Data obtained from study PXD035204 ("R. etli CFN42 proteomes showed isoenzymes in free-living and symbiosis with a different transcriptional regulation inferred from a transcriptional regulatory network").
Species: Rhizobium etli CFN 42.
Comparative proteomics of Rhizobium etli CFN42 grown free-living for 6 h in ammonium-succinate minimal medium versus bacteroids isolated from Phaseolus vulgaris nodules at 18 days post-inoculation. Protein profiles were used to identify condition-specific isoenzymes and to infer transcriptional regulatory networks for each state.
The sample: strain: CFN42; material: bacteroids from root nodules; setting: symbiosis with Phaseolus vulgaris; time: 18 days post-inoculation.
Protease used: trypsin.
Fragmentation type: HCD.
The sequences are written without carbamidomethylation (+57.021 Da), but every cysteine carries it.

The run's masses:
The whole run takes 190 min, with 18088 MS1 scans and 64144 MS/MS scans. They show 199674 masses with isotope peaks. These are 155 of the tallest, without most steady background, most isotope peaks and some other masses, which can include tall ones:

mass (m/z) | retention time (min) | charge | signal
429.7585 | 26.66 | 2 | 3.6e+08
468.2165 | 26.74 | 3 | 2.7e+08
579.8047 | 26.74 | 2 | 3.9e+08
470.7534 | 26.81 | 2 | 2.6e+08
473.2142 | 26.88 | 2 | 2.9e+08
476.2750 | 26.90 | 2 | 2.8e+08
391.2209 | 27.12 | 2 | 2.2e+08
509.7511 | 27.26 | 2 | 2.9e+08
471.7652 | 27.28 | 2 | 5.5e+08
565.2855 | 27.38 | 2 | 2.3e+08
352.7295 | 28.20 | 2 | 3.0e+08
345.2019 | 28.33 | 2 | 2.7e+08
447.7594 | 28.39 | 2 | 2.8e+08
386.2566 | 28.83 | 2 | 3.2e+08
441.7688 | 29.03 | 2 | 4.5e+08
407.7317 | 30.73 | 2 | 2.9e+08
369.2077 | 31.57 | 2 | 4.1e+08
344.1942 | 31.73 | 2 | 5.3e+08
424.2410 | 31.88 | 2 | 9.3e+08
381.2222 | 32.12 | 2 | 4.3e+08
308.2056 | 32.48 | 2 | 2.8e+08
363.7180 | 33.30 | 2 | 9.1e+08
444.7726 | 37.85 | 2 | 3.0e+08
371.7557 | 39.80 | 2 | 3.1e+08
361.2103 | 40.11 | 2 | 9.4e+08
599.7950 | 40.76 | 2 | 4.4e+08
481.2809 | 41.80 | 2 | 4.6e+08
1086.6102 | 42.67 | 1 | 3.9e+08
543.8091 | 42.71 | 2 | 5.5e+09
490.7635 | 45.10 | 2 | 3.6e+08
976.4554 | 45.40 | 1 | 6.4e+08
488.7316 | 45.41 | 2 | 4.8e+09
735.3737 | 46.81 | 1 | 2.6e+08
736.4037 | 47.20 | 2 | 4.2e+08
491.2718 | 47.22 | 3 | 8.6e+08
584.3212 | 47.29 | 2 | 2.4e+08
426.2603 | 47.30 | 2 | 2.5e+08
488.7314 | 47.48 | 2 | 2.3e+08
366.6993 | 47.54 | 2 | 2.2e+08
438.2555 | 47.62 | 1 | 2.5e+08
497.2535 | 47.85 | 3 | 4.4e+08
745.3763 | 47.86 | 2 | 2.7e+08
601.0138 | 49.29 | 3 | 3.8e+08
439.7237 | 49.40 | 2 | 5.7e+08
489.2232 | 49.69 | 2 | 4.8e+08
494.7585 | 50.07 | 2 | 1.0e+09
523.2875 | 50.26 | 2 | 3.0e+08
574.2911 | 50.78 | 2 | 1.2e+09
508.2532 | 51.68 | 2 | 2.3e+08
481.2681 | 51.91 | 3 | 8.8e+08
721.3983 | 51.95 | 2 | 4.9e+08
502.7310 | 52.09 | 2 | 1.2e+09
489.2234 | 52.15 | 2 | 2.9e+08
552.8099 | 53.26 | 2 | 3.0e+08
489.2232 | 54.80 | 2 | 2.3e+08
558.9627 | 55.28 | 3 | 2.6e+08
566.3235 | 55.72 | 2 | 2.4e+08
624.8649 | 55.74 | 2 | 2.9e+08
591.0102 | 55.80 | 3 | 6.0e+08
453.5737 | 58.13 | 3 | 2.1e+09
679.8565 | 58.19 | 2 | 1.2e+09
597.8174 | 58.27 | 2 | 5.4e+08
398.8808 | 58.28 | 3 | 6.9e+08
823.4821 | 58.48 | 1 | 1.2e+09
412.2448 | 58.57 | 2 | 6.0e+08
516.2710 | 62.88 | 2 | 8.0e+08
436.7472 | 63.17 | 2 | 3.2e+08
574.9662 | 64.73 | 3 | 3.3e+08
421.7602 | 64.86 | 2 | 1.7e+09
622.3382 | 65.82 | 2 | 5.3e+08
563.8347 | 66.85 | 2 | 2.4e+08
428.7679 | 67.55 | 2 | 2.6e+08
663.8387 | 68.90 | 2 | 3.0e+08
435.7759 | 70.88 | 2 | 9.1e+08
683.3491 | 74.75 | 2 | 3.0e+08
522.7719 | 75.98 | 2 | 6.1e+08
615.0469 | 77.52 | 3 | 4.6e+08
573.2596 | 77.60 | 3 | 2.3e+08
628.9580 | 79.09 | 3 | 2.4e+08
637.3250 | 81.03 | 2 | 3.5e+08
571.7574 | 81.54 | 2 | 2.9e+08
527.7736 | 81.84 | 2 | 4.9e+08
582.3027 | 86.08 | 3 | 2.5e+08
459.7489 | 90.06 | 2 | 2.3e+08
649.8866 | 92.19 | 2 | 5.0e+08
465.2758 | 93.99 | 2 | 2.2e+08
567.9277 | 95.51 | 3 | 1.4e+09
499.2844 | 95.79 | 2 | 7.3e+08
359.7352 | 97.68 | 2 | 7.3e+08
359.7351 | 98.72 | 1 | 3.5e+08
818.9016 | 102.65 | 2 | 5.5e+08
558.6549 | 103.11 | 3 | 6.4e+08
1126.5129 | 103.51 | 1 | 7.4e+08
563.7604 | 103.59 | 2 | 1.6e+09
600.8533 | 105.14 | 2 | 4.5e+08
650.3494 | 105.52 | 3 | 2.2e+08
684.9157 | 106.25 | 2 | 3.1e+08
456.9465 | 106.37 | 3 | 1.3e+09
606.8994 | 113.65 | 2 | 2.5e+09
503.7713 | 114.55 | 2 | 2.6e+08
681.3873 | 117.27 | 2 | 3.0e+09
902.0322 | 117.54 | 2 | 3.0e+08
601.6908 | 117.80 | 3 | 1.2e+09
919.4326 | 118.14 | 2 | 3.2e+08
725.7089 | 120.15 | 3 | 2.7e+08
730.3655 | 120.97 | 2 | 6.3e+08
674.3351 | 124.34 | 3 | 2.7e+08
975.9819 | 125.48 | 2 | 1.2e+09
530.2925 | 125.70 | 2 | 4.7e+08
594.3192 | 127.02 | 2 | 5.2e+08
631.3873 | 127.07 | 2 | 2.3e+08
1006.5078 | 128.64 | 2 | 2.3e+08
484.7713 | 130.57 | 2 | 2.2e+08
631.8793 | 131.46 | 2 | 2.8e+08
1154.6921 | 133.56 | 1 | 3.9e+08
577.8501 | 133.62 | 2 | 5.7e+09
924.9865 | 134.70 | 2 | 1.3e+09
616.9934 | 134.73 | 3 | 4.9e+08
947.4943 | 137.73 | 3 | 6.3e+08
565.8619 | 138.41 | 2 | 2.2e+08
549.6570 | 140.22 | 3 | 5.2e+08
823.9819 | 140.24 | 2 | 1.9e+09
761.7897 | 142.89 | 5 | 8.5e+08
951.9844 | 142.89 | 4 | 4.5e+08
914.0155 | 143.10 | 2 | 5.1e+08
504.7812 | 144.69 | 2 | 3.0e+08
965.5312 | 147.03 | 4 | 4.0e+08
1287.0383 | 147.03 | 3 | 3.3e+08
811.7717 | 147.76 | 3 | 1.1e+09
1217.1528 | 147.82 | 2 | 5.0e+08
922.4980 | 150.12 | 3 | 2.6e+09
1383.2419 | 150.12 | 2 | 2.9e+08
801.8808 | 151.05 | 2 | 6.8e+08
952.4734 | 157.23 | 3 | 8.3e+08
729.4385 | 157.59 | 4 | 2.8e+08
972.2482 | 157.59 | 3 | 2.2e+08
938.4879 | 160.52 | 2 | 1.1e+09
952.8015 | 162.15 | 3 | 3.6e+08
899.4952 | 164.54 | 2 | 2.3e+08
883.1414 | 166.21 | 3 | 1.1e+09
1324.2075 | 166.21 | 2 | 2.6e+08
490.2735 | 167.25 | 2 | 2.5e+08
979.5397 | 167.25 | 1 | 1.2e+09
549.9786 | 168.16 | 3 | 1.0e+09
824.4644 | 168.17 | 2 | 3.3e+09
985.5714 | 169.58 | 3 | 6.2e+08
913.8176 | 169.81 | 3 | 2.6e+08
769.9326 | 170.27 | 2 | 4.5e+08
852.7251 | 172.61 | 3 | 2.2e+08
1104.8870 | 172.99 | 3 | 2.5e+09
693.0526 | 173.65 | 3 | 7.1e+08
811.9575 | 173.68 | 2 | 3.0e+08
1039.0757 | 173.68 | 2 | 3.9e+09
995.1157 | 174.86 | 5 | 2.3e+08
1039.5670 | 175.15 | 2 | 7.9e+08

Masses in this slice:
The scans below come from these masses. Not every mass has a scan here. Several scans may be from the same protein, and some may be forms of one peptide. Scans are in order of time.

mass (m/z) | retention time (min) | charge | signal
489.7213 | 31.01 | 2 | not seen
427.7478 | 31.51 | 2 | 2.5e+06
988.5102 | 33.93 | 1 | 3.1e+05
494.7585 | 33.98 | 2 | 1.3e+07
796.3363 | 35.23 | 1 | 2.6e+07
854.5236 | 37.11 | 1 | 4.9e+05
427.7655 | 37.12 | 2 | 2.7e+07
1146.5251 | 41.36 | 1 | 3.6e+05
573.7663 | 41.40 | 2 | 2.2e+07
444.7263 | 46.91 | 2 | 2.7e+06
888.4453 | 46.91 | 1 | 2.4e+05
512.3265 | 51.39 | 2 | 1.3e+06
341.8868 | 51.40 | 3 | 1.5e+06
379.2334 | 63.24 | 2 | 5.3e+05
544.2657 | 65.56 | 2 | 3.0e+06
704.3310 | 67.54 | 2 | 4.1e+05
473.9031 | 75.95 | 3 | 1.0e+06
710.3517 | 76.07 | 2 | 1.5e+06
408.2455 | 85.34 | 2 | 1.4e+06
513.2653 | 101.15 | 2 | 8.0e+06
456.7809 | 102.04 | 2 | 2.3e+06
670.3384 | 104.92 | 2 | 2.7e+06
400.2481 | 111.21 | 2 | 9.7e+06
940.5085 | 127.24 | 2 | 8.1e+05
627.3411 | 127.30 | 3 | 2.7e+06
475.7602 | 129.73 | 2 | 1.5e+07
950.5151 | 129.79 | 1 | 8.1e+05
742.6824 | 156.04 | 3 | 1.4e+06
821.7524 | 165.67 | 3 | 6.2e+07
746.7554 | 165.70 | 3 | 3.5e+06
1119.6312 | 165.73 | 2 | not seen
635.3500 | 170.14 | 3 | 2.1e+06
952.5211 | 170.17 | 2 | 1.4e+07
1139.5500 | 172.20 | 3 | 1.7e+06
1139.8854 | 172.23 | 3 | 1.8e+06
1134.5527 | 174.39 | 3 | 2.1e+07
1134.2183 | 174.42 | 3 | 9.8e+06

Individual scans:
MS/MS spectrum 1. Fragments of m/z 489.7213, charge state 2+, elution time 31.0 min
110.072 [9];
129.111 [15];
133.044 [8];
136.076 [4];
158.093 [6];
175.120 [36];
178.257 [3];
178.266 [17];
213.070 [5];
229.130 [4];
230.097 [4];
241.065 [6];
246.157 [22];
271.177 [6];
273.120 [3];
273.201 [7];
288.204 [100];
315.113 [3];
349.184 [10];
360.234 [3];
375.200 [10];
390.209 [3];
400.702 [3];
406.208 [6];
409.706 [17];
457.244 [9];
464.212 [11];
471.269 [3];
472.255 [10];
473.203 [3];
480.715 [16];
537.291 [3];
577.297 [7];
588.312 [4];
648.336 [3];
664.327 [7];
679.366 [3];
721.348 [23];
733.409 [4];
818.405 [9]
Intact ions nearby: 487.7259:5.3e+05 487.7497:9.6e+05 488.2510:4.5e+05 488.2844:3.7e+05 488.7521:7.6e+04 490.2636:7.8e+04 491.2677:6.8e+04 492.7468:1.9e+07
Leading candidate: CPGSLDSSR
Confidence: near certain
Ions assigned: 133.044 is a1 | 158.093 is y1-NH3 | 175.120 is y1 | 230.097 is a2 | 315.113 is b3 | 349.184 is y3 | 400.702 is y8-H2O++ | 409.706 is y8++ | 464.212 is y4 | 480.715 is precursor-H2O++ | 577.297 is y5 | 664.327 is y6 | 721.348 is y7 | 818.405 is y8

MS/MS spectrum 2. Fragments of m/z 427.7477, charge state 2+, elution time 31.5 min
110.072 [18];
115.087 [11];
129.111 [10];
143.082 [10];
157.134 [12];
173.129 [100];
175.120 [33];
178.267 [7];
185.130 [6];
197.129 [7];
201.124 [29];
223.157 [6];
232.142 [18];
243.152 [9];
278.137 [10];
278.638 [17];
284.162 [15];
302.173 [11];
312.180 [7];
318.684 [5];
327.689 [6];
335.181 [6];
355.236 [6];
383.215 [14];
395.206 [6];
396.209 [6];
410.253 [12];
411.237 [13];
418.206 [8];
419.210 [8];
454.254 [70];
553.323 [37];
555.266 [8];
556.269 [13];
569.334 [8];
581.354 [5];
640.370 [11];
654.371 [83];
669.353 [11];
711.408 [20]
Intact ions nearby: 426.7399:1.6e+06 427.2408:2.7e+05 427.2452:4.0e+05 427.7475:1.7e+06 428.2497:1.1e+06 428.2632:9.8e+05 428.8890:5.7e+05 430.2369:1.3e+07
Leading candidate: SLTVAAHR
Confidence: near certain
Ions assigned: 110.072 is Imm-H | 115.087 is int AA-CO | 143.082 is int AA | 173.129 is a2 | 175.120 is y1 | 201.124 is b2 | 284.162 is b3-H2O | 302.173 is b3 | 312.180 is y2 | 318.684 is y6-H2O++ | 327.689 is y6++ | 383.215 is y3 | 454.254 is y4 | 553.323 is y5 | 654.371 is y6

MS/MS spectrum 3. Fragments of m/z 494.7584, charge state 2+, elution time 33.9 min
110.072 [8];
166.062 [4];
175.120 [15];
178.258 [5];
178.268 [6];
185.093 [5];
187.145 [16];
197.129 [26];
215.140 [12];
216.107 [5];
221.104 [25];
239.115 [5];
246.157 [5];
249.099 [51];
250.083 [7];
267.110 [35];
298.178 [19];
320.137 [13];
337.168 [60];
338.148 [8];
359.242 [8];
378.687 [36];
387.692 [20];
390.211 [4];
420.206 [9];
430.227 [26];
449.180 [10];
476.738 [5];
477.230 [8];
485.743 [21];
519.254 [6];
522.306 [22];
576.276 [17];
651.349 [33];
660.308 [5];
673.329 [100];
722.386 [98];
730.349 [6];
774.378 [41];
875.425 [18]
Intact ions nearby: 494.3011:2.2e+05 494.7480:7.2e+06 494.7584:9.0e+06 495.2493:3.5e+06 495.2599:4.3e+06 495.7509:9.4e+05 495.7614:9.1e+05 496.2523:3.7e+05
Leading candidate: ITTPGEQSR
Confidence: near certain
Ions assigned: 175.120 is y1 | 187.145 is a2 | 197.129 is b2-H2O | 215.140 is b2 | 298.178 is b3-H2O | 337.168 is y6++ | 378.687 is y7-H2O++ | 387.692 is y7++ | 390.211 is y3 | 519.254 is y4 | 576.276 is y5 | 673.329 is y6 | 774.378 is y7 | 875.425 is y8
Probably mixed in: EHAEYLAR, charge 2, m/z 494.75; its peaks: 246.157 is y2 | 267.110 is b2 | 338.148 is b3 | 359.242 is y3 | 522.306 is y4 | 651.349 is y5 | 722.386 is y6

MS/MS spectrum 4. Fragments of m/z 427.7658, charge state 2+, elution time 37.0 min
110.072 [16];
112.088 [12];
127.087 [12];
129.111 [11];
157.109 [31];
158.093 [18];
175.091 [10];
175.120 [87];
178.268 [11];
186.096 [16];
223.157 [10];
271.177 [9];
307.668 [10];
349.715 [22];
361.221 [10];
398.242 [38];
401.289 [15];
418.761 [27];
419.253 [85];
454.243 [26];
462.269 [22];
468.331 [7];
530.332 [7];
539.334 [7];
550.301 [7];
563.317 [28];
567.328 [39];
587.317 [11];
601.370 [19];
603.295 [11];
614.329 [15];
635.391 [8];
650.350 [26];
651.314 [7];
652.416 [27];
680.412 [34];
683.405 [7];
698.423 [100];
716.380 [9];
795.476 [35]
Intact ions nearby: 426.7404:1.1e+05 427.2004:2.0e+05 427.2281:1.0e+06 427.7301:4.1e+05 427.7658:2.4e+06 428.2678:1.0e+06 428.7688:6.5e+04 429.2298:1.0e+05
Leading candidate: RPAELLR
Confidence: near certain
Ions assigned: 112.088 is Imm-R-NH3 | 157.109 is y1-H2O | 158.093 is y1-NH3 | 175.120 is y1 | 271.177 is y2-NH3 | 349.715 is y6++ | 401.289 is y3 | 418.761 is precursor-H2O++ | 419.253 is precursor-NH3++ | 454.243 is b4 | 530.332 is y4 | 539.334 is a5 | 550.301 is b5-NH3 | 567.328 is b5 | 601.370 is y5 | 652.416 is a6 | 680.412 is b6 | 698.423 is y6

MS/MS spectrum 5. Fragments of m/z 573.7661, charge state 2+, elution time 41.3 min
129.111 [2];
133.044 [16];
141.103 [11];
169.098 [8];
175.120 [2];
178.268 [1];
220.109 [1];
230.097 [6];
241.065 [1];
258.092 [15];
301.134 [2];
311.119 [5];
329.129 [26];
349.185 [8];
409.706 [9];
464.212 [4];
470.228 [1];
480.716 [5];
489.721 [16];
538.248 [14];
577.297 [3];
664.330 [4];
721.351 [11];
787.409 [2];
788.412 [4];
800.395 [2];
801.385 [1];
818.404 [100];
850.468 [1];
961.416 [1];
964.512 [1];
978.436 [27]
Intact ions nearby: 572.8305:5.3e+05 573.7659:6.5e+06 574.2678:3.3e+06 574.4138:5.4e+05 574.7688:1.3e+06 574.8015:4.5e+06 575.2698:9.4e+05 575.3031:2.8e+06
Compared with scan 1, the neutral mass is about 168.09 Da heavier. Shared peaks include scan 1's y1, y3, y4, y5, y6, y7, y8 and y8++.
Leading candidate: APCPGSLDSSR
Confidence: near certain
Ions assigned: 133.044 is Imm-C(cam) | 141.103 is a2 | 169.098 is b2 | 175.120 is y1 | 230.097 is int PC-CO | 258.092 is int PC | 301.134 is a3 | 311.119 is b3-H2O | 329.129 is b3 | 349.185 is y3 | 409.706 is y8++ | 464.212 is y4 | 470.228 is int PGSLD | 480.716 is y9-H2O++ | 489.721 is y9++ | 538.248 is y10++ | 577.297 is y5 | 664.330 is y6 | 721.351 is y7 | 800.395 is y8-H2O | 801.385 is y8-NH3 | 818.404 is y8 | 961.416 is y9-NH3 | 978.436 is y9

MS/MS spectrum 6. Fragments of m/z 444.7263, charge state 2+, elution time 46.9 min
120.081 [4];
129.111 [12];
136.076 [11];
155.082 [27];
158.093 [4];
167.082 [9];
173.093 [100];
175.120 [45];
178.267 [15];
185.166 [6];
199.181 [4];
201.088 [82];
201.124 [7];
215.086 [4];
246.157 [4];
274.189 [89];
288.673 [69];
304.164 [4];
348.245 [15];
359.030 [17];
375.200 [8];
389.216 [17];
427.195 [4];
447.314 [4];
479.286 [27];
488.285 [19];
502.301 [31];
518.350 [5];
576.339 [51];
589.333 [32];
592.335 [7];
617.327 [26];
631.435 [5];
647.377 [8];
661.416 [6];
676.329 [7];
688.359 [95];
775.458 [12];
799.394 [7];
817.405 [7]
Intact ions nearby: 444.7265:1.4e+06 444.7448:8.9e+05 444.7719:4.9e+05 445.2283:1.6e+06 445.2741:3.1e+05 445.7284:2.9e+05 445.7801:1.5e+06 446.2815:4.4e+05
Leading candidate: AEADLDVR
Confidence: near certain
Ions assigned: 158.093 is y1-NH3 | 173.093 is a2 | 175.120 is y1 | 201.088 is b2 | 274.189 is y2 | 389.216 is y3 | 502.301 is y4 | 617.327 is y5 | 688.359 is y6 | 799.394 is y7-H2O | 817.405 is y7

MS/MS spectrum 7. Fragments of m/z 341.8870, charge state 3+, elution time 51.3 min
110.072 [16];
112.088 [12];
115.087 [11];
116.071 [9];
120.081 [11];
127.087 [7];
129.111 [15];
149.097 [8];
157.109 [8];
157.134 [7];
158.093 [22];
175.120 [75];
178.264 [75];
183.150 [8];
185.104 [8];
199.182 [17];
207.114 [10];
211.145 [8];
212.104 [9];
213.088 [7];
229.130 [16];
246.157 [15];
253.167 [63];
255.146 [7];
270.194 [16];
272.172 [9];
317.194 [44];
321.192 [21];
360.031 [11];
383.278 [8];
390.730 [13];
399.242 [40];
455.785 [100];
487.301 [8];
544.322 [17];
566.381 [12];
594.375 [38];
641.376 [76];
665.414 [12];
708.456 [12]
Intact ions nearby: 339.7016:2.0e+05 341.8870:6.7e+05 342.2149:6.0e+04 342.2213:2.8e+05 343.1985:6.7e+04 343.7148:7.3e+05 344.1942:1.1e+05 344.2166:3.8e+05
Leading candidate: LLRPGGLAAR
Confidence: near certain
Ions assigned: 112.088 is Imm-R-NH3 | 157.109 is y1-H2O | 158.093 is y1-NH3 | 175.120 is y1 | 199.182 is a2 | 212.104 is int PGG | 229.130 is y2-NH3 | 246.157 is y2 | 270.194 is int LR | 317.194 is y3 | 321.192 is y7++ | 383.278 is b3 | 390.730 is y8-NH3++ | 399.242 is y8++ | 455.785 is y9++ | 487.301 is y5 | 544.322 is y6 | 566.381 is a6 | 594.375 is b6 | 641.376 is y7

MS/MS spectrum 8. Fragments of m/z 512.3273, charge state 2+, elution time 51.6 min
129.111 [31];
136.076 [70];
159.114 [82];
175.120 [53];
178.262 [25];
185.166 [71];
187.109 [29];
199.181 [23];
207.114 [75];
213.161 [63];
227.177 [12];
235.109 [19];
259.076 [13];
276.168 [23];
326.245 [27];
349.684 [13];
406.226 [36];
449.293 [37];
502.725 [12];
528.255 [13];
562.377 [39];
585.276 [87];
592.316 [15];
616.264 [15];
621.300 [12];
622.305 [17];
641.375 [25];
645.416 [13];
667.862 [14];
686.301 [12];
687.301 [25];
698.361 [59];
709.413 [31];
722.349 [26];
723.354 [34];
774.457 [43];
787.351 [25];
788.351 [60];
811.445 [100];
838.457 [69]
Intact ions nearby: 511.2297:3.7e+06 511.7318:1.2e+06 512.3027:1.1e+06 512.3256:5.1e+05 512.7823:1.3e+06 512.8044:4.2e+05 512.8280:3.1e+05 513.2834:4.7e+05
Leading candidate: LLRPGGLAAR
Confidence: very likely
Ions assigned: 175.120 is y1 | 199.181 is a2 | 227.177 is b2 | 641.375 is y7
Probably mixed in: VILIGHTDR, charge 2, m/z 512.30; its peaks: 213.161 is b2 | 326.245 is b3 | 528.255 is y4 | 585.276 is y5 | 698.361 is y6 | 811.445 is y7

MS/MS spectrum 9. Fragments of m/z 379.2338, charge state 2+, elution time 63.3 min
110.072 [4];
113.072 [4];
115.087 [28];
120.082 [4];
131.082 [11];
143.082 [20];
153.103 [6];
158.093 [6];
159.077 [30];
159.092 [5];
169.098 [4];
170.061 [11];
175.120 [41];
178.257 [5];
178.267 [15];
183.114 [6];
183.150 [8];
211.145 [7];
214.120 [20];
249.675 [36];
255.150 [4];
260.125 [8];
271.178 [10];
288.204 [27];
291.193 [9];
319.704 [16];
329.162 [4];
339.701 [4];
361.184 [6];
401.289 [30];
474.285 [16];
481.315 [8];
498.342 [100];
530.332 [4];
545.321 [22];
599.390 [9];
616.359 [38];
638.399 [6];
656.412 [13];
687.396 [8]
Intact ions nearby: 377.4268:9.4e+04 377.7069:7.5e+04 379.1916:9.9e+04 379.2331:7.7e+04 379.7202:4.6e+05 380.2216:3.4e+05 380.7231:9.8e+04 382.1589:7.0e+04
Leading candidate: TASPLLR
Confidence: very likely
Ions assigned: 131.082 is int AS-CO | 158.093 is y1-NH3 | 159.077 is int AS | 175.120 is y1 | 183.150 is int PL-CO | 211.145 is int PL | 249.675 is y4++ | 260.125 is b3 | 271.178 is y2-NH3 | 288.204 is y2 | 319.704 is y6-H2O++ | 401.289 is y3 | 481.315 is y4-NH3 | 498.342 is y4 | 638.399 is y6-H2O | 656.412 is y6

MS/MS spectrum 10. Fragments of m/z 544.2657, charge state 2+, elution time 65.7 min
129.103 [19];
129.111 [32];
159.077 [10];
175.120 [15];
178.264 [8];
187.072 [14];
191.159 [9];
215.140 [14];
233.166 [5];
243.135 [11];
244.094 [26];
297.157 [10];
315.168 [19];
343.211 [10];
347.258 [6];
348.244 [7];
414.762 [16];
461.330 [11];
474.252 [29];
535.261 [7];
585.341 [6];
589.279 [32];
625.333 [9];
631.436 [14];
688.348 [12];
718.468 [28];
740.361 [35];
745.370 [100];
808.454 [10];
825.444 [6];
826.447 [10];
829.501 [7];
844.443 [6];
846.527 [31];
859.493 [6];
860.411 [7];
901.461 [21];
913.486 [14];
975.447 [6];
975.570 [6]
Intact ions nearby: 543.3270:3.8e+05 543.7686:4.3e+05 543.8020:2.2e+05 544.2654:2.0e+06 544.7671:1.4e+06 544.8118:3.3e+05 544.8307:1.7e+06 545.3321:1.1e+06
Leading candidate: GEGVGVDMPAR
Confidence: near certain
Ions assigned: 159.077 is a2 | 175.120 is y1 | 187.072 is b2 | 244.094 is b3 | 343.211 is y3 | 474.252 is y4 | 535.261 is precursor-H2O++ | 589.279 is y5 | 688.348 is y6 | 745.370 is y7 | 844.443 is y8 | 901.461 is y9

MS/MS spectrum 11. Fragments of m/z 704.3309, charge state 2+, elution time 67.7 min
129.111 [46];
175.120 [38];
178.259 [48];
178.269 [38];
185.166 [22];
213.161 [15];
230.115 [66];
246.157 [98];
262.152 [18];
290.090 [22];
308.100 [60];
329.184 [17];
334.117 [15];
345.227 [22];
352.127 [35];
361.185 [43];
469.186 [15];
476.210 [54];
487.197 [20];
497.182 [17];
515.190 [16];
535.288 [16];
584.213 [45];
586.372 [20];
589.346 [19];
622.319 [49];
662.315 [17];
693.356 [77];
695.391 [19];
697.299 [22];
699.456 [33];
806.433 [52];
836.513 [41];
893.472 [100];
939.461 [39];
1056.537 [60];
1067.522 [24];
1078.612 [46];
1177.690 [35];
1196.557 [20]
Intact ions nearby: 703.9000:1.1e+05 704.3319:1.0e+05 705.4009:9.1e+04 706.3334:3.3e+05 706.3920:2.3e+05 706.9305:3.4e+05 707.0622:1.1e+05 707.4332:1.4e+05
Leading candidate: unknown
Seems to contain ions of: TQVNQHLQIGIR, charge 2, m/z 703.90; its peaks: 175.120 is y1 | 230.115 is b2 | 329.184 is b3 | 345.227 is y3 | 699.456 is y6 | 836.513 is y7 | 1078.612 is y9

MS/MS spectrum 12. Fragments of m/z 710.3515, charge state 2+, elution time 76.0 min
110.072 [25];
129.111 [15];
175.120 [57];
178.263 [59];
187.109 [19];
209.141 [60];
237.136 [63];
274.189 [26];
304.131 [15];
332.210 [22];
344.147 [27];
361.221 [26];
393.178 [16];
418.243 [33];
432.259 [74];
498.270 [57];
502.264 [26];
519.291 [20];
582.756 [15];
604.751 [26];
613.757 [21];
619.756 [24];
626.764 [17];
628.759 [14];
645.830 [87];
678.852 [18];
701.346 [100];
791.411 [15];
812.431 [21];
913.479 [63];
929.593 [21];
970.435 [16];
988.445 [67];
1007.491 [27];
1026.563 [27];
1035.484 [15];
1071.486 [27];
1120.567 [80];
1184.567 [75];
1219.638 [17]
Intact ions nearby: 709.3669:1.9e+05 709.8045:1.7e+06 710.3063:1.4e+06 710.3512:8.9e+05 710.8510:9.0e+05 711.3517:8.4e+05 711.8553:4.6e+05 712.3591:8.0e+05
Leading candidate: EVRDEMIDAVSR
Confidence: near certain
Ions assigned: 175.120 is y1 | 361.221 is y3 | 432.259 is y4 | 645.830 is y11++ | 701.346 is precursor-H2O++ | 791.411 is y7 | 970.435 is b8-H2O | 988.445 is b8 | 1035.484 is y9

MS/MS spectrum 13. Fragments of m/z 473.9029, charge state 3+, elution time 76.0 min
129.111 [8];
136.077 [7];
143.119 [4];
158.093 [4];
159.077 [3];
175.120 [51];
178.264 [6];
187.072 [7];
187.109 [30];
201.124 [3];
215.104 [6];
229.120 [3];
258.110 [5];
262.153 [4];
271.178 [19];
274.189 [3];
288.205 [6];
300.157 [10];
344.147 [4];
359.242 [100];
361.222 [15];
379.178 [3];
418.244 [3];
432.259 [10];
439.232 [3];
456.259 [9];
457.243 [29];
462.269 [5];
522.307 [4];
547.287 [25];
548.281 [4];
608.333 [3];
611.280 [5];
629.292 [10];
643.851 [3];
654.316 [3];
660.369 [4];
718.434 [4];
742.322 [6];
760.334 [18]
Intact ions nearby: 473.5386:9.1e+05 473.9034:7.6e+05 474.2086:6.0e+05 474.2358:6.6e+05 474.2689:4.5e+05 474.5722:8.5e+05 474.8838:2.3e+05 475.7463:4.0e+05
Same neutral mass as scan 12, at another charge and at about the same time. Recurring here: that scan's y1, y3 and y4.
Leading candidate: EVRDEMIDAVSR
Confidence: near certain
Ions assigned: 158.093 is y1-NH3 | 175.120 is y1 | 201.124 is a2 | 229.120 is b2 | 262.153 is y2 | 300.157 is int IDA | 361.222 is y3 | 432.259 is y4 | 547.287 is y5 | 611.280 is b5-H2O | 629.292 is b5 | 660.369 is y6 | 742.322 is b6-H2O | 760.334 is b6

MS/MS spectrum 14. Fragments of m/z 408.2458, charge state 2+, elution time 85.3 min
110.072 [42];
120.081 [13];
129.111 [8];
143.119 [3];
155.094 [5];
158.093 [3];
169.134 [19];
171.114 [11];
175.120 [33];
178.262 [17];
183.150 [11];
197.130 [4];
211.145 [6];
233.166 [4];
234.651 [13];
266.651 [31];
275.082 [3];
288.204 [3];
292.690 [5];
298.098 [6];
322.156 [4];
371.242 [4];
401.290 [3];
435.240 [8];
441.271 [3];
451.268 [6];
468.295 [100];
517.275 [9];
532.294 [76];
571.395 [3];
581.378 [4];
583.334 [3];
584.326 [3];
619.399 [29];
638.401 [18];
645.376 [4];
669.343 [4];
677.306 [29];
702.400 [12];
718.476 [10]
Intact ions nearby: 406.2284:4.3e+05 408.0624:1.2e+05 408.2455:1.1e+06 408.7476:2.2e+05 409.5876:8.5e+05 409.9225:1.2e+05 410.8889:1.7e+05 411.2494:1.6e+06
Leading candidate: LGIPLM[+15.9949]R
Confidence: near certain
Ions assigned: 143.119 is a2 | 158.093 is y1-NH3 | 171.114 is b2 | 175.120 is y1 | 234.651 is y4-CH4SO++ | 266.651 is y4++ | 322.156 is y2 | 371.242 is y3-CH4SO | 435.240 is y3 | 468.295 is y4-CH4SO | 532.294 is y4 | 581.378 is y5-CH4SO | 638.401 is y6-CH4SO | 645.376 is y5 | 702.400 is y6

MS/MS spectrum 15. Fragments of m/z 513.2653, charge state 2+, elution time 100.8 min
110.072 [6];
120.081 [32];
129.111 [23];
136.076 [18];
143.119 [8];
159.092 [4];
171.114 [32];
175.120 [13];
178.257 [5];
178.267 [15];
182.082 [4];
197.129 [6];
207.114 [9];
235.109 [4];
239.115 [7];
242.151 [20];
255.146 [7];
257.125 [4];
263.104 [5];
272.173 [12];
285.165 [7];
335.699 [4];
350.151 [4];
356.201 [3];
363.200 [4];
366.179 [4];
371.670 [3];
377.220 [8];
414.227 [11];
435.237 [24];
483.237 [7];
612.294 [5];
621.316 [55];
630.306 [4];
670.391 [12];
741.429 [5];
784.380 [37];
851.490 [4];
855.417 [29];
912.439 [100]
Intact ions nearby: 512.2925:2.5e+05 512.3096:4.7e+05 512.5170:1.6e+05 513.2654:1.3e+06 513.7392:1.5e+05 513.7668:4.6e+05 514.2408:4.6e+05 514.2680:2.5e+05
Leading candidate: IGAYWYPR
Confidence: near certain
Ions assigned: 136.076 is Imm-Y | 143.119 is a2 | 159.092 is Imm-W | 171.114 is b2 | 175.120 is y1 | 207.114 is int AY-CO | 235.109 is int AY | 242.151 is b3 | 255.146 is y2-NH3 | 272.173 is y2 | 350.151 is int YW | 435.237 is y3 | 621.316 is y4 | 784.380 is y5 | 855.417 is y6 | 912.439 is y7

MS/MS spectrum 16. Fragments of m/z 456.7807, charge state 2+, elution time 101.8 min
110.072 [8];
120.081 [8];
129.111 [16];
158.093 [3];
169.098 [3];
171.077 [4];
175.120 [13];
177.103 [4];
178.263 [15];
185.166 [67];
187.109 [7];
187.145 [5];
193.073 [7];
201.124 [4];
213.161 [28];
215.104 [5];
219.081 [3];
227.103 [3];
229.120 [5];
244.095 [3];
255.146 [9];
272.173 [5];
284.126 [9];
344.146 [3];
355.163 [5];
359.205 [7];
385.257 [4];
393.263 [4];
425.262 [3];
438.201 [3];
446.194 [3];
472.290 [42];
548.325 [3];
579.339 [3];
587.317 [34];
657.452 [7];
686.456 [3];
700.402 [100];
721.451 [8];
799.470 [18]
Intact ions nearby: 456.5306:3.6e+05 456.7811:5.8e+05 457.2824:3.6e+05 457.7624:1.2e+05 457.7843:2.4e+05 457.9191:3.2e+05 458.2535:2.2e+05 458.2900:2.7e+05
Leading candidate: IVLDLSPR
Confidence: near certain
Ions assigned: 158.093 is y1-NH3 | 175.120 is y1 | 185.166 is a2 | 201.124 is int LS | 213.161 is b2 | 229.120 is int LD | 255.146 is y2-NH3 | 272.173 is y2 | 359.205 is y3 | 472.290 is y4 | 587.317 is y5 | 700.402 is y6 | 799.470 is y7

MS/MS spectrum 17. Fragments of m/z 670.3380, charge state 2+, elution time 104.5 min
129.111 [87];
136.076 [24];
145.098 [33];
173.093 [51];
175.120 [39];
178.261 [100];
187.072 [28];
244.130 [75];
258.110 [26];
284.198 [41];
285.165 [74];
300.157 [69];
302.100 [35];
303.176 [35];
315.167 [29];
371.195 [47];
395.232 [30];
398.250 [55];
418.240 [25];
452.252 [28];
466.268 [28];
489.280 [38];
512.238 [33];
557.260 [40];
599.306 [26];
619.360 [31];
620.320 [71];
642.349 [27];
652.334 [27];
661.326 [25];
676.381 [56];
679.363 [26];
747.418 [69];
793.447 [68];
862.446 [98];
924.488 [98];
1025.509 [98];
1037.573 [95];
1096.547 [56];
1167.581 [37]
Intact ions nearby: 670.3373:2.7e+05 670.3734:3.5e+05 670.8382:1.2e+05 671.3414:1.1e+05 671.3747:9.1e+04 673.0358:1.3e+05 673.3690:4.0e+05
Leading candidate: TAAAYDAGPISFR
Confidence: near certain
Ions assigned: 136.076 is Imm-Y | 145.098 is a2 | 173.093 is b2 | 175.120 is y1 | 244.130 is b3 | 315.167 is b4 | 619.360 is y5 | 676.381 is y6 | 747.418 is y7 | 862.446 is y8 | 1025.509 is y9 | 1096.547 is y10 | 1167.581 is y11

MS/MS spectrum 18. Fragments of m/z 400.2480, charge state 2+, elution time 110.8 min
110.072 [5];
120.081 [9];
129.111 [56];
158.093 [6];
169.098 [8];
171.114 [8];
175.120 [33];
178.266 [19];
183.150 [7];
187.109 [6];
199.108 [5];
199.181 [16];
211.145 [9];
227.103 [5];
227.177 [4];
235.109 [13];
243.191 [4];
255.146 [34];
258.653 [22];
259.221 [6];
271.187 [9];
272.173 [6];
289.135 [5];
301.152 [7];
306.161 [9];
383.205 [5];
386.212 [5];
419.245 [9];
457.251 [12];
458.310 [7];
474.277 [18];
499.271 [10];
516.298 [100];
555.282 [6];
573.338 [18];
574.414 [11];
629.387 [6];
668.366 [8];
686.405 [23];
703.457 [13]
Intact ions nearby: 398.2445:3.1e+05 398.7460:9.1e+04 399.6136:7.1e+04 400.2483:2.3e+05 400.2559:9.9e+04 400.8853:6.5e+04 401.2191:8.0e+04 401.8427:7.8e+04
Against scan 14, this peptide measures about 16.00 Da lighter. The peaks in common include that scan's b2 and y1. Moved by the same mass, divided by the ion's charge: scan 14's y2 to 306.161, y3 to 419.245, y4 to 516.298, y4++ to 258.653, y5 to 629.387.
Leading candidate: LGIPLMR
Confidence: near certain
Ions assigned: 158.093 is y1-NH3 | 171.114 is b2 | 175.120 is y1 | 183.150 is int IP-CO | 211.145 is int IP | 258.653 is y4++ | 289.135 is y2-NH3 | 306.161 is y2 | 419.245 is y3 | 499.271 is y4-NH3 | 516.298 is y4 | 629.387 is y5 | 686.405 is y6

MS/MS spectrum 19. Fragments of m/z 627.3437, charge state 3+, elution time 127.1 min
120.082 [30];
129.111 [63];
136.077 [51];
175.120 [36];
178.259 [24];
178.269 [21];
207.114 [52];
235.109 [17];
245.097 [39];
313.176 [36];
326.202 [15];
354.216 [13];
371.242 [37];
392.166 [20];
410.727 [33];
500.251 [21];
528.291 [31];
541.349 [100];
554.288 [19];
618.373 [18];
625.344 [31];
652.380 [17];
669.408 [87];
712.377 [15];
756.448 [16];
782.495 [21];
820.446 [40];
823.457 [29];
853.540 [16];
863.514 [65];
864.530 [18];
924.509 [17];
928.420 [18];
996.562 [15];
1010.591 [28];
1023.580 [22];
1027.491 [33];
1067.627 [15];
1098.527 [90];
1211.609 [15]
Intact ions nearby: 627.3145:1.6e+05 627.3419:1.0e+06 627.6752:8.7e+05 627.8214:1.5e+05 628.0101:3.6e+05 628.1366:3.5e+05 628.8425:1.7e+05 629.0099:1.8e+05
Leading candidate: AYDQVVHDVAIQGLPVR
Confidence: near certain
Ions assigned: 136.077 is Imm-Y | 175.120 is y1 | 207.114 is a2 | 235.109 is b2 | 354.216 is y3-NH3 | 371.242 is y3 | 541.349 is y5 | 652.380 is y12++ | 669.408 is y6 | 782.495 is y7 | 823.457 is y15++ | 928.420 is b8 | 1027.491 is b9 | 1067.627 is y10 | 1098.527 is b10 | 1211.609 is b11

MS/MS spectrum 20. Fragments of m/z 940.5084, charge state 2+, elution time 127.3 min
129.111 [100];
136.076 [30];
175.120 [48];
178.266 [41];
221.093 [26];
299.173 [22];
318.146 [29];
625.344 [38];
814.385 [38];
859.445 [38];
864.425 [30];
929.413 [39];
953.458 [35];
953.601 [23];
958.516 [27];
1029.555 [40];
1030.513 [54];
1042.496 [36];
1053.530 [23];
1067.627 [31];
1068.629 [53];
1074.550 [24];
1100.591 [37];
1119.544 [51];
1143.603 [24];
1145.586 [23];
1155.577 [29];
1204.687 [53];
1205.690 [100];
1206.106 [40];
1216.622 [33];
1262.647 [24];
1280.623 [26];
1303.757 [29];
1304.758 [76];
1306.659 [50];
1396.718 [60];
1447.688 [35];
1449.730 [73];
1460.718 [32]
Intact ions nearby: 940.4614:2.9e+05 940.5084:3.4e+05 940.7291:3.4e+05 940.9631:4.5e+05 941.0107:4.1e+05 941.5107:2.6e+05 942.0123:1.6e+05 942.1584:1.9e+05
Leading candidate: AYDQVVHDVAIQGLPVR
Confidence: very likely
Ions assigned: 136.076 is Imm-Y | 175.120 is y1 | 1067.627 is y10 | 1204.687 is y11 | 1303.757 is y12

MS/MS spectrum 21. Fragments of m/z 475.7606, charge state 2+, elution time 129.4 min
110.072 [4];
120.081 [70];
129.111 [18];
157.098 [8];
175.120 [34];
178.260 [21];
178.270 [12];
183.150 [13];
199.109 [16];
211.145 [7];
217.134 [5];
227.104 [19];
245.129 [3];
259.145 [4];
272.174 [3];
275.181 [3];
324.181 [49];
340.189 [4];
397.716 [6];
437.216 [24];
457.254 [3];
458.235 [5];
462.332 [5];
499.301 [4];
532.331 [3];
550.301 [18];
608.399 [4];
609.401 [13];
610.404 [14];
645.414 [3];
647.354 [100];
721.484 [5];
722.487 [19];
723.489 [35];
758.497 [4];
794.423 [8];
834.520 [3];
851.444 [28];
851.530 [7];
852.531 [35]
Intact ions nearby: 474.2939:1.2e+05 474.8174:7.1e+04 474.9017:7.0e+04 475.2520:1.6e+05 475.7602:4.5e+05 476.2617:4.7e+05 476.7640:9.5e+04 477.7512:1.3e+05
Leading candidate: VGFPIFDR
Confidence: near certain
Ions assigned: 120.081 is Imm-F | 157.098 is b2 | 175.120 is y1 | 183.150 is int PI-CO | 211.145 is int PI | 217.134 is int FP-CO | 245.129 is int FP | 324.181 is y5++ | 397.716 is y6++ | 437.216 is y3 | 550.301 is y4 | 647.354 is y5 | 794.423 is y6 | 851.444 is y7

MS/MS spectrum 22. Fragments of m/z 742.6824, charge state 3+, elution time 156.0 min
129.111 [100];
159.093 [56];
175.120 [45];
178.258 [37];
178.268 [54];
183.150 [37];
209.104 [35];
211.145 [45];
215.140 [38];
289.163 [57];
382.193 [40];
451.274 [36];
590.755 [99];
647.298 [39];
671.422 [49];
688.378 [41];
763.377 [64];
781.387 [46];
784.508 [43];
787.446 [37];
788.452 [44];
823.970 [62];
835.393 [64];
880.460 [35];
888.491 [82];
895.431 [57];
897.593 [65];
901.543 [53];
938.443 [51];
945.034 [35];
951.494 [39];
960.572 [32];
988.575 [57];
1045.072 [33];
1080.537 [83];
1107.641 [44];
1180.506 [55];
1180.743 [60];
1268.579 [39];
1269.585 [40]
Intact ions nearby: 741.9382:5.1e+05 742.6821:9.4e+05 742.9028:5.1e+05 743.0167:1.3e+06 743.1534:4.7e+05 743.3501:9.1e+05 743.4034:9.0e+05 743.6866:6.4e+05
Leading candidate: unknown

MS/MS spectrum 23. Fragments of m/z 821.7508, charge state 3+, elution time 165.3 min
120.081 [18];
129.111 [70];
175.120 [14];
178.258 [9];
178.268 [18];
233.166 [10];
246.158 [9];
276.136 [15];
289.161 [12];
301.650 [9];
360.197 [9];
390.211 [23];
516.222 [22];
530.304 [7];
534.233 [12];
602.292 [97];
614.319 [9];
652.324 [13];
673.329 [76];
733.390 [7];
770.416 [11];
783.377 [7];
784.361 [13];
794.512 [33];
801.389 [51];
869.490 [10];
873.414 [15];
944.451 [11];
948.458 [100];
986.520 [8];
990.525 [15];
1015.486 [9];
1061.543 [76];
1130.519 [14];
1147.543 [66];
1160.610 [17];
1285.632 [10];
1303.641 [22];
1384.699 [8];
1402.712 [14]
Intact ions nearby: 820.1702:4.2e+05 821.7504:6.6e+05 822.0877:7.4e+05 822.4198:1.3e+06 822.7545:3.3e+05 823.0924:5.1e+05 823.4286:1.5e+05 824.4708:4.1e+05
Leading candidate: PDEFILASELLACQAM[+15.9949]VEALAR
Confidence: toss-up
Runners-up: LADCLLASEDLEAAGLSTTVADAR isolated at M+1, long shot
The evidence is split between these peptides.
Ions assigned, taking the likeliest candidate: 120.081 is Imm-F | 175.120 is y1 | 246.158 is y2 | 602.292 is b5 | 986.520 is y9-H2O | 1061.543 is y19++ | 1147.543 is y10-NH3

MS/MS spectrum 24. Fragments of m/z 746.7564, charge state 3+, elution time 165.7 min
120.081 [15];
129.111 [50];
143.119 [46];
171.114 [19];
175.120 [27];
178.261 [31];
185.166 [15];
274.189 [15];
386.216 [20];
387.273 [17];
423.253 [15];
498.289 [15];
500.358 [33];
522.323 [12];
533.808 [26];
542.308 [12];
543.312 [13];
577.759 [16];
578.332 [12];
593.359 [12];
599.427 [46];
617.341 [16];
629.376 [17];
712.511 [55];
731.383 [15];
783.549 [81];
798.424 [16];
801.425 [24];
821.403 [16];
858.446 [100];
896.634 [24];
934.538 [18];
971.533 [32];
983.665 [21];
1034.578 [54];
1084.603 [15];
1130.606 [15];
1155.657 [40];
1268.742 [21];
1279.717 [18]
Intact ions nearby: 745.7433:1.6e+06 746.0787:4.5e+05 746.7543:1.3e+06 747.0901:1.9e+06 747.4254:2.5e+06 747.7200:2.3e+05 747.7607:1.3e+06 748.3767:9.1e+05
Leading candidate: AVPLFHGSQGCTSLALVLLVR
Confidence: near certain
Ions assigned: 120.081 is Imm-F | 143.119 is a2 | 171.114 is b2 | 175.120 is y1 | 274.189 is y2 | 387.273 is y3 | 500.358 is y4 | 599.427 is y5 | 712.511 is y6 | 783.549 is y7 | 896.634 is y8 | 983.665 is y9 | 1034.578 is y19++

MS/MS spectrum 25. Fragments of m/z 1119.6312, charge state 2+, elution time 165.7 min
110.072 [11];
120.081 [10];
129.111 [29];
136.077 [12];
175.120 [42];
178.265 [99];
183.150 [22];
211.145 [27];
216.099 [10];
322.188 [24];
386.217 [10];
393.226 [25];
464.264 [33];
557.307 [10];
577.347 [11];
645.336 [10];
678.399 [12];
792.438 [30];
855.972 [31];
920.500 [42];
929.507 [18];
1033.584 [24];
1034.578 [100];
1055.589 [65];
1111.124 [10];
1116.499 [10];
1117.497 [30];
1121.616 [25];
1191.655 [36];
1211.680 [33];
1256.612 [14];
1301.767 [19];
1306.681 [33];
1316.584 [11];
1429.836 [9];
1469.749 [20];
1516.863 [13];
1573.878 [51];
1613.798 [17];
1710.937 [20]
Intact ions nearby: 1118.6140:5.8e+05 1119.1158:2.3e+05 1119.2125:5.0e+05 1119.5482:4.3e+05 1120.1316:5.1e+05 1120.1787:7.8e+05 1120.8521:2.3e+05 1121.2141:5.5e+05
Leading candidate: AVPLFHGSQGCTSLALVLLVR
Confidence: very likely
Ions assigned: 110.072 is Imm-H | 120.081 is Imm-F | 175.120 is y1 | 855.972 is y16++ | 920.500 is y17-H2O++ | 929.507 is y17++ | 1034.578 is y19++ | 1111.124 is precursor-NH3++ | 1301.767 is y12 | 1429.836 is y13 | 1516.863 is y14 | 1573.878 is y15 | 1710.937 is y16

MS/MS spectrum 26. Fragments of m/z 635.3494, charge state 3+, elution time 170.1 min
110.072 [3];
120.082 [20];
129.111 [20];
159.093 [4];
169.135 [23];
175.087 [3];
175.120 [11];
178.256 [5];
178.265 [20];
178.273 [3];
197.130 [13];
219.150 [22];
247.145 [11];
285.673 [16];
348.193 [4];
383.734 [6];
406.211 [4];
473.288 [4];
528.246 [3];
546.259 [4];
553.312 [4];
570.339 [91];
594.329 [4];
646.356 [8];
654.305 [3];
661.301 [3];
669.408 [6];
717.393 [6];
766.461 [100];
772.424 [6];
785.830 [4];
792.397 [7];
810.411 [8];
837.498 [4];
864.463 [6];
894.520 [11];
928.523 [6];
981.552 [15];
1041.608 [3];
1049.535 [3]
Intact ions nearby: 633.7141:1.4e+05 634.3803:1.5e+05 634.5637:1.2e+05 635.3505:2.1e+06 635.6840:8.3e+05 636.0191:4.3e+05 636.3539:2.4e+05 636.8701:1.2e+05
Leading candidate: FVSFLSEISGAPVPANIR
Confidence: near certain
Ions assigned: 120.082 is Imm-F | 169.135 is int PV-CO | 175.120 is y1 | 197.130 is int PV | 219.150 is a2 | 247.145 is b2 | 285.673 is y5++ | 348.193 is int SFL | 383.734 is y7++ | 473.288 is y4 | 553.312 is y5-NH3 | 570.339 is y5 | 594.329 is b5 | 669.408 is y6 | 766.461 is y7 | 792.397 is b7-H2O | 810.411 is b7 | 837.498 is y8 | 894.520 is y9 | 981.552 is y10 | 1049.535 is b10-H2O

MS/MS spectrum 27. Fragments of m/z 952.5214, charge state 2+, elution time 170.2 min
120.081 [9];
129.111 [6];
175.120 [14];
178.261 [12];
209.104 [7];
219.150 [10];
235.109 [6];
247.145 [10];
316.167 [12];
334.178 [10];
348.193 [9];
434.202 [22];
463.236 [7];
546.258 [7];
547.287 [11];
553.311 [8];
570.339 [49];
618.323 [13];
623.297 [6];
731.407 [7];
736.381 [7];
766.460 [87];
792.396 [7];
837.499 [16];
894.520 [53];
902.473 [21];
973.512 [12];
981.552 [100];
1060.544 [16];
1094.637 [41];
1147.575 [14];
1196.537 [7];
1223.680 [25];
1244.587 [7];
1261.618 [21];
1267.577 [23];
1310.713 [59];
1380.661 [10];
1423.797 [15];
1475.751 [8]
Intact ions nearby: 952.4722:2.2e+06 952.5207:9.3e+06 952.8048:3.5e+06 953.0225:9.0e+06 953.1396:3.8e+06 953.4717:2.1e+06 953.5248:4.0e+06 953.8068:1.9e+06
Same neutral mass as scan 26, in a different charge state and at about the same time. Shared peaks include that scan's b2, y1, y5, y7, y8, y9 and y10.
Leading candidate: FVSFLSEISGAPVPANIR
Confidence: near certain
Ions assigned: 120.081 is Imm-F | 175.120 is y1 | 219.150 is a2 | 235.109 is int SF | 247.145 is b2 | 316.167 is b3-H2O | 334.178 is b3 | 348.193 is int SFL | 463.236 is b4-H2O | 553.311 is y5-NH3 | 570.339 is y5 | 766.460 is y7 | 792.396 is b7-H2O | 837.499 is y8 | 894.520 is y9 | 981.552 is y10 | 1094.637 is y11 | 1223.680 is y12 | 1310.713 is y13 | 1423.797 is y14
Probably mixed in: HALWDLNSDSGAITLNSSAGNLAIGSDR, charge 3, m/z 952.47; its peaks: 209.104 is b2 | 434.202 is y4 | 547.287 is y5 | 618.323 is y6 | 623.297 is b5 | 731.407 is y7 | 736.381 is b6 | 902.473 is y9 | 973.512 is y10 | 1060.544 is y11 | 1147.575 is y12 | 1196.537 is b11 | 1261.618 is y13 | 1267.577 is b12 | 1380.661 is b13 | 1475.751 is y15

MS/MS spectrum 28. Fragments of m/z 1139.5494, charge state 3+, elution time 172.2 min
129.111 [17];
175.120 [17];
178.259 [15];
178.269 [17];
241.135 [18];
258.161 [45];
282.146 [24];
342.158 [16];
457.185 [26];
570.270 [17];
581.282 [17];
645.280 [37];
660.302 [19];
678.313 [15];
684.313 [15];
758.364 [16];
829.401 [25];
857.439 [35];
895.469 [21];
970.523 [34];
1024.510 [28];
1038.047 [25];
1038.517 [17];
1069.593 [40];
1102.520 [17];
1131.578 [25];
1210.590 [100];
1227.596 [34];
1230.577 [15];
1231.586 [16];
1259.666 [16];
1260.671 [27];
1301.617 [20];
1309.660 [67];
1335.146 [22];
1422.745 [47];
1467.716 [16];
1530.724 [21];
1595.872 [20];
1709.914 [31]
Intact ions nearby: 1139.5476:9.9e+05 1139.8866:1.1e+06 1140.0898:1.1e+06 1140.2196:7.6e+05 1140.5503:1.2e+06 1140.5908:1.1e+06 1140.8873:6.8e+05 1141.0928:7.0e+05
Leading candidate: WVPTTYGGTPVDEIQELGTAAQCIAIGEHM[+15.9949]R
Confidence: very likely
Ions assigned: 175.120 is y1 | 258.161 is a2 | 581.282 is y5-CH4SO | 645.280 is y5 | 678.313 is y12-NH3++ | 758.364 is y6 | 829.401 is y7 | 1038.517 is y9-CH4SO | 1102.520 is y9 | 1227.596 is y22++ | 1230.577 is y10 | 1231.586 is y10 iso1 | 1301.617 is y11 | 1335.146 is y25++ | 1530.724 is y14

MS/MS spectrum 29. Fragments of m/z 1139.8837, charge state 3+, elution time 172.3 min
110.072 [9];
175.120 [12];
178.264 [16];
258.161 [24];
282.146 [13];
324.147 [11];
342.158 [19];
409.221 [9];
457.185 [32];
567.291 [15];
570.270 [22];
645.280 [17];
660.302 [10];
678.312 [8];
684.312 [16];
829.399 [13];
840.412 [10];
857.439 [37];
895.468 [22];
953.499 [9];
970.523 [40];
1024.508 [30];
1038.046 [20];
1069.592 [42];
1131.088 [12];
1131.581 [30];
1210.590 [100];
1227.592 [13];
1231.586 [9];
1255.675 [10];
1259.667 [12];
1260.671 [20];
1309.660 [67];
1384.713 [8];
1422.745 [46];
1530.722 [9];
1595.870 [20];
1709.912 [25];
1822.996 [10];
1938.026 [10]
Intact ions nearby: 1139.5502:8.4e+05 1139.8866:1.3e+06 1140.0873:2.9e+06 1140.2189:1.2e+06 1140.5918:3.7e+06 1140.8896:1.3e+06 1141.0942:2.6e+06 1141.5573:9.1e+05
Leading candidate: WVPTTYGGTPVDEIQELGTAAQCIAIGEHM[+15.9949]R isolated at M+1
Confidence: toss-up
Ions assigned: 110.072 is Imm-H | 175.120 is y1 | 258.161 is a2 | 567.291 is b5-H2O | 645.280 is y5 | 678.312 is y12-NH3++ | 829.399 is y7 | 1227.592 is y22++ | 1530.722 is y14

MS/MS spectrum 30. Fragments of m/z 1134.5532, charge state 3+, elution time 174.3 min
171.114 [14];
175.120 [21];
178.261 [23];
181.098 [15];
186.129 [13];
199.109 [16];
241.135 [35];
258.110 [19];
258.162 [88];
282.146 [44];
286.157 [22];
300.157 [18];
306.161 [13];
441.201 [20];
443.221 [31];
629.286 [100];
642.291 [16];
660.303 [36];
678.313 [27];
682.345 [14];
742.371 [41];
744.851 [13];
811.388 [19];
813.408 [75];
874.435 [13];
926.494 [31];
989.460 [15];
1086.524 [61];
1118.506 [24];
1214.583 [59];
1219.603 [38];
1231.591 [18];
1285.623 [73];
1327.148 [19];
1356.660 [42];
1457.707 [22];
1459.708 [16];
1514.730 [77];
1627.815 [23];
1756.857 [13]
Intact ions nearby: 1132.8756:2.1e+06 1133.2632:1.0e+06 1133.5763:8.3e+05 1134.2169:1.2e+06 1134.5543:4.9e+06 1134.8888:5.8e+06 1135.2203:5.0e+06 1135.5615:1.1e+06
Leading candidate: WVPTTYGGTPVDEIQELGTAAQCIAIGEHMR isolated at M+1
Confidence: near certain
Ions assigned: 171.114 is int LG | 175.120 is y1 | 181.098 is int PT-H2O | 199.109 is int PT | 258.110 is int QE | 258.162 is a2 | 282.146 is int PTT-H2O | 286.157 is b2 | 300.157 is int PTT | 306.161 is y2 | 441.201 is int PVDE | 443.221 is y3 | 629.286 is y5 | 682.345 is int PVDEIQ | 742.371 is y6 | 813.408 is y7 | 926.494 is y8 | 1086.524 is y9 | 1214.583 is y10 | 1219.603 is y22++ | 1285.623 is y11 | 1327.148 is y25++ | 1356.660 is y12 | 1457.707 is y13 | 1514.730 is y14 | 1627.815 is y15 | 1756.857 is y16

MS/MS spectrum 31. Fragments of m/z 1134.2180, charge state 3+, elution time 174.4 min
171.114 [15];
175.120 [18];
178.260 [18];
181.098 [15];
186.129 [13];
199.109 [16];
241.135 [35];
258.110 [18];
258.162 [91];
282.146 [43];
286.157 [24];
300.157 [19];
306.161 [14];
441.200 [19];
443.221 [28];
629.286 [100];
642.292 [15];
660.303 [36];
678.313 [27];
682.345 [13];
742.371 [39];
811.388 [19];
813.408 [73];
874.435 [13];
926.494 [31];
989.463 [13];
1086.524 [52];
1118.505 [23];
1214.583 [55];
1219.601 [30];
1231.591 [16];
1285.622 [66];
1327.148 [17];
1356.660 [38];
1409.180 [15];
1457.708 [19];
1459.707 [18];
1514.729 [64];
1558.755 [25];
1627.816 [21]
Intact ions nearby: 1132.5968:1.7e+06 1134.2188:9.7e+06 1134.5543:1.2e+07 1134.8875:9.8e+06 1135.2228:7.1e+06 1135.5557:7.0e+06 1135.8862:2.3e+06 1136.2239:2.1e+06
Compared with scan 28, this peptide measures about 15.99 Da lighter. Shared peaks include scan 28's y1. Shifted by that mass: scan 28's y5 to 629.286, y6 to 742.371, y7 to 813.408, y9 to 1086.524, y10 to 1214.583.
Leading candidate: WVPTTYGGTPVDEIQELGTAAQCIAIGEHMR
Confidence: near certain
Ions assigned: 171.114 is int LG | 175.120 is y1 | 181.098 is int PT-H2O | 199.109 is int PT | 258.110 is int QE | 258.162 is a2 | 282.146 is int PTT-H2O | 286.157 is b2 | 300.157 is int PTT | 306.161 is y2 | 441.200 is int PVDE | 443.221 is y3 | 629.286 is y5 | 682.345 is int PVDEIQ | 742.371 is y6 | 813.408 is y7 | 926.494 is y8 | 1086.524 is y9 | 1214.583 is y10 | 1219.601 is y22++ | 1285.622 is y11 | 1327.148 is y25++ | 1356.660 is y12 | 1457.708 is y13 | 1514.729 is y14 | 1627.816 is y15

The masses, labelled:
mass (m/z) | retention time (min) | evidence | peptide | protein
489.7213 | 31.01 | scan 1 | CPGSLDSSR | Nitrogenase iron-molybdenum cofactor biosynthesis protein NifN (Q8KL97)
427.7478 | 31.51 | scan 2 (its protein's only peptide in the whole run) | SLTVAAHR | Probable glycosyltransferase protein (Q2K044) (rests on one peptide)
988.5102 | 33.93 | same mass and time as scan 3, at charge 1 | ITTPGEQSR | Nitrogenase iron-molybdenum cofactor biosynthesis protein NifN (Q8KL97)
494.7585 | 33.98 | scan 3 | ITTPGEQSR | Nitrogenase iron-molybdenum cofactor biosynthesis protein NifN (Q8KL97)
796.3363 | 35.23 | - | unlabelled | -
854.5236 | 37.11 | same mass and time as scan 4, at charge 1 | RPAELLR | Nitrogenase iron-molybdenum cofactor biosynthesis protein NifN (Q8KL97)
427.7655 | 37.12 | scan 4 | RPAELLR | Nitrogenase iron-molybdenum cofactor biosynthesis protein NifN (Q8KL97)
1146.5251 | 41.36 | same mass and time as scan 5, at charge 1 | APCPGSLDSSR | Nitrogenase iron-molybdenum cofactor biosynthesis protein NifN (Q8KL97)
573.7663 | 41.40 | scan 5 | APCPGSLDSSR | Nitrogenase iron-molybdenum cofactor biosynthesis protein NifN (Q8KL97)
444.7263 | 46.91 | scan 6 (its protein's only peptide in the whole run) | AEADLDVR | Enoyl-CoA hydratase domain-containing protein 3, mitochondrial (Q2K9W1) (rests on one peptide)
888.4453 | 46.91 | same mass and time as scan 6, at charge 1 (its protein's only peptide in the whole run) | AEADLDVR | Enoyl-CoA hydratase domain-containing protein 3, mitochondrial (Q2K9W1) (rests on one peptide)
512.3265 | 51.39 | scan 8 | LLRPGGLAAR | Threonylcarbamoyl-AMP synthase (Q2KBS6)
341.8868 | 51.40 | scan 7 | LLRPGGLAAR | Threonylcarbamoyl-AMP synthase (Q2KBS6)
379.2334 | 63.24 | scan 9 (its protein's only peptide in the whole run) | TASPLLR | Putative transporter protein (B3Q0K3) (rests on one peptide)
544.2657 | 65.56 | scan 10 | GEGVGVDMPAR | dxs
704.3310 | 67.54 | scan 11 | unlabelled | -
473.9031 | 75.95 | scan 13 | EVRDEMIDAVSR | dxs
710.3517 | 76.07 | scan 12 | EVRDEMIDAVSR | dxs
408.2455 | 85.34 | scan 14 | LGIPLM[+15.9949]R | Nitrogenase iron-molybdenum cofactor biosynthesis protein NifN (Q8KL97)
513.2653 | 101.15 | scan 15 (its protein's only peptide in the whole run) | IGAYWYPR | queF (rests on one peptide)
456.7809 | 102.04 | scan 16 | IVLDLSPR | Threonylcarbamoyl-AMP synthase (Q2KBS6)
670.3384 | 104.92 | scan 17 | TAAAYDAGPISFR | dxs
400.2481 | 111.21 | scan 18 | LGIPLMR | Nitrogenase iron-molybdenum cofactor biosynthesis protein NifN (Q8KL97)
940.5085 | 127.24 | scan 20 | AYDQVVHDVAIQGLPVR | dxs
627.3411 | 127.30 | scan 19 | AYDQVVHDVAIQGLPVR | dxs
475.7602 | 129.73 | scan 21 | VGFPIFDR | Nitrogenase iron-molybdenum cofactor biosynthesis protein NifN (Q8KL97)
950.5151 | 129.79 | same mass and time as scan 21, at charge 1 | VGFPIFDR | Nitrogenase iron-molybdenum cofactor biosynthesis protein NifN (Q8KL97)
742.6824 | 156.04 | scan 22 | unlabelled | -
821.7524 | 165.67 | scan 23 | PDEFILASELLACQAM[+15.9949]VEALAR (uncertain) | -
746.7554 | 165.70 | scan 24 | AVPLFHGSQGCTSLALVLLVR | Nitrogenase iron-molybdenum cofactor biosynthesis protein NifN (Q8KL97)
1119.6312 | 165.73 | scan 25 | AVPLFHGSQGCTSLALVLLVR | Nitrogenase iron-molybdenum cofactor biosynthesis protein NifN (Q8KL97)
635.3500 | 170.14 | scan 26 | FVSFLSEISGAPVPANIR | Nitrogenase iron-molybdenum cofactor biosynthesis protein NifN (Q8KL97)
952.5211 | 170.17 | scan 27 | FVSFLSEISGAPVPANIR | Nitrogenase iron-molybdenum cofactor biosynthesis protein NifN (Q8KL97)
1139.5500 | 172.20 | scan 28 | WVPTTYGGTPVDEIQELGTAAQCIAIGEHM[+15.9949]R | Nitrogenase iron-molybdenum cofactor biosynthesis protein NifN (Q8KL97)
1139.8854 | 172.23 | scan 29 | WVPTTYGGTPVDEIQELGTAAQCIAIGEHM[+15.9949]R isolated at M+1 (uncertain) | Nitrogenase iron-molybdenum cofactor biosynthesis protein NifN (Q8KL97), if the peptide is right
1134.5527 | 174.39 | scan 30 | WVPTTYGGTPVDEIQELGTAAQCIAIGEHMR isolated at M+1 | Nitrogenase iron-molybdenum cofactor biosynthesis protein NifN (Q8KL97)
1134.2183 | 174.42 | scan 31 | WVPTTYGGTPVDEIQELGTAAQCIAIGEHMR | Nitrogenase iron-molybdenum cofactor biosynthesis protein NifN (Q8KL97)

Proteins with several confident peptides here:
- Scans 1, 3, 4, 5, 14, 18, 21, 24, 25, 26, 27, 28, 30 and 31: 9 peptides of Nitrogenase iron-molybdenum cofactor biosynthesis protein NifN (RHE_PD00198, Q8KL97). These scans cover residues 34-54, 158-166, 217-254, 276-293, 390-404 and 435-445 of its 451 residues. Scan 29 may belong here too.
- Scans 7, 8 and 16: 2 peptides of Threonylcarbamoyl-AMP synthase (RHE_CH00899, Q2KBS6). These scans cover residues 202-211 and 276-283 of its 336 residues.
- Scans 10, 12, 13, 17, 19 and 20: 4 peptides of 1-deoxy-D-xylulose-5-phosphate synthase (dxs, Q2KBR2). These scans cover residues 33-44, 400-416, 464-476 and 480-490 of its 638 residues.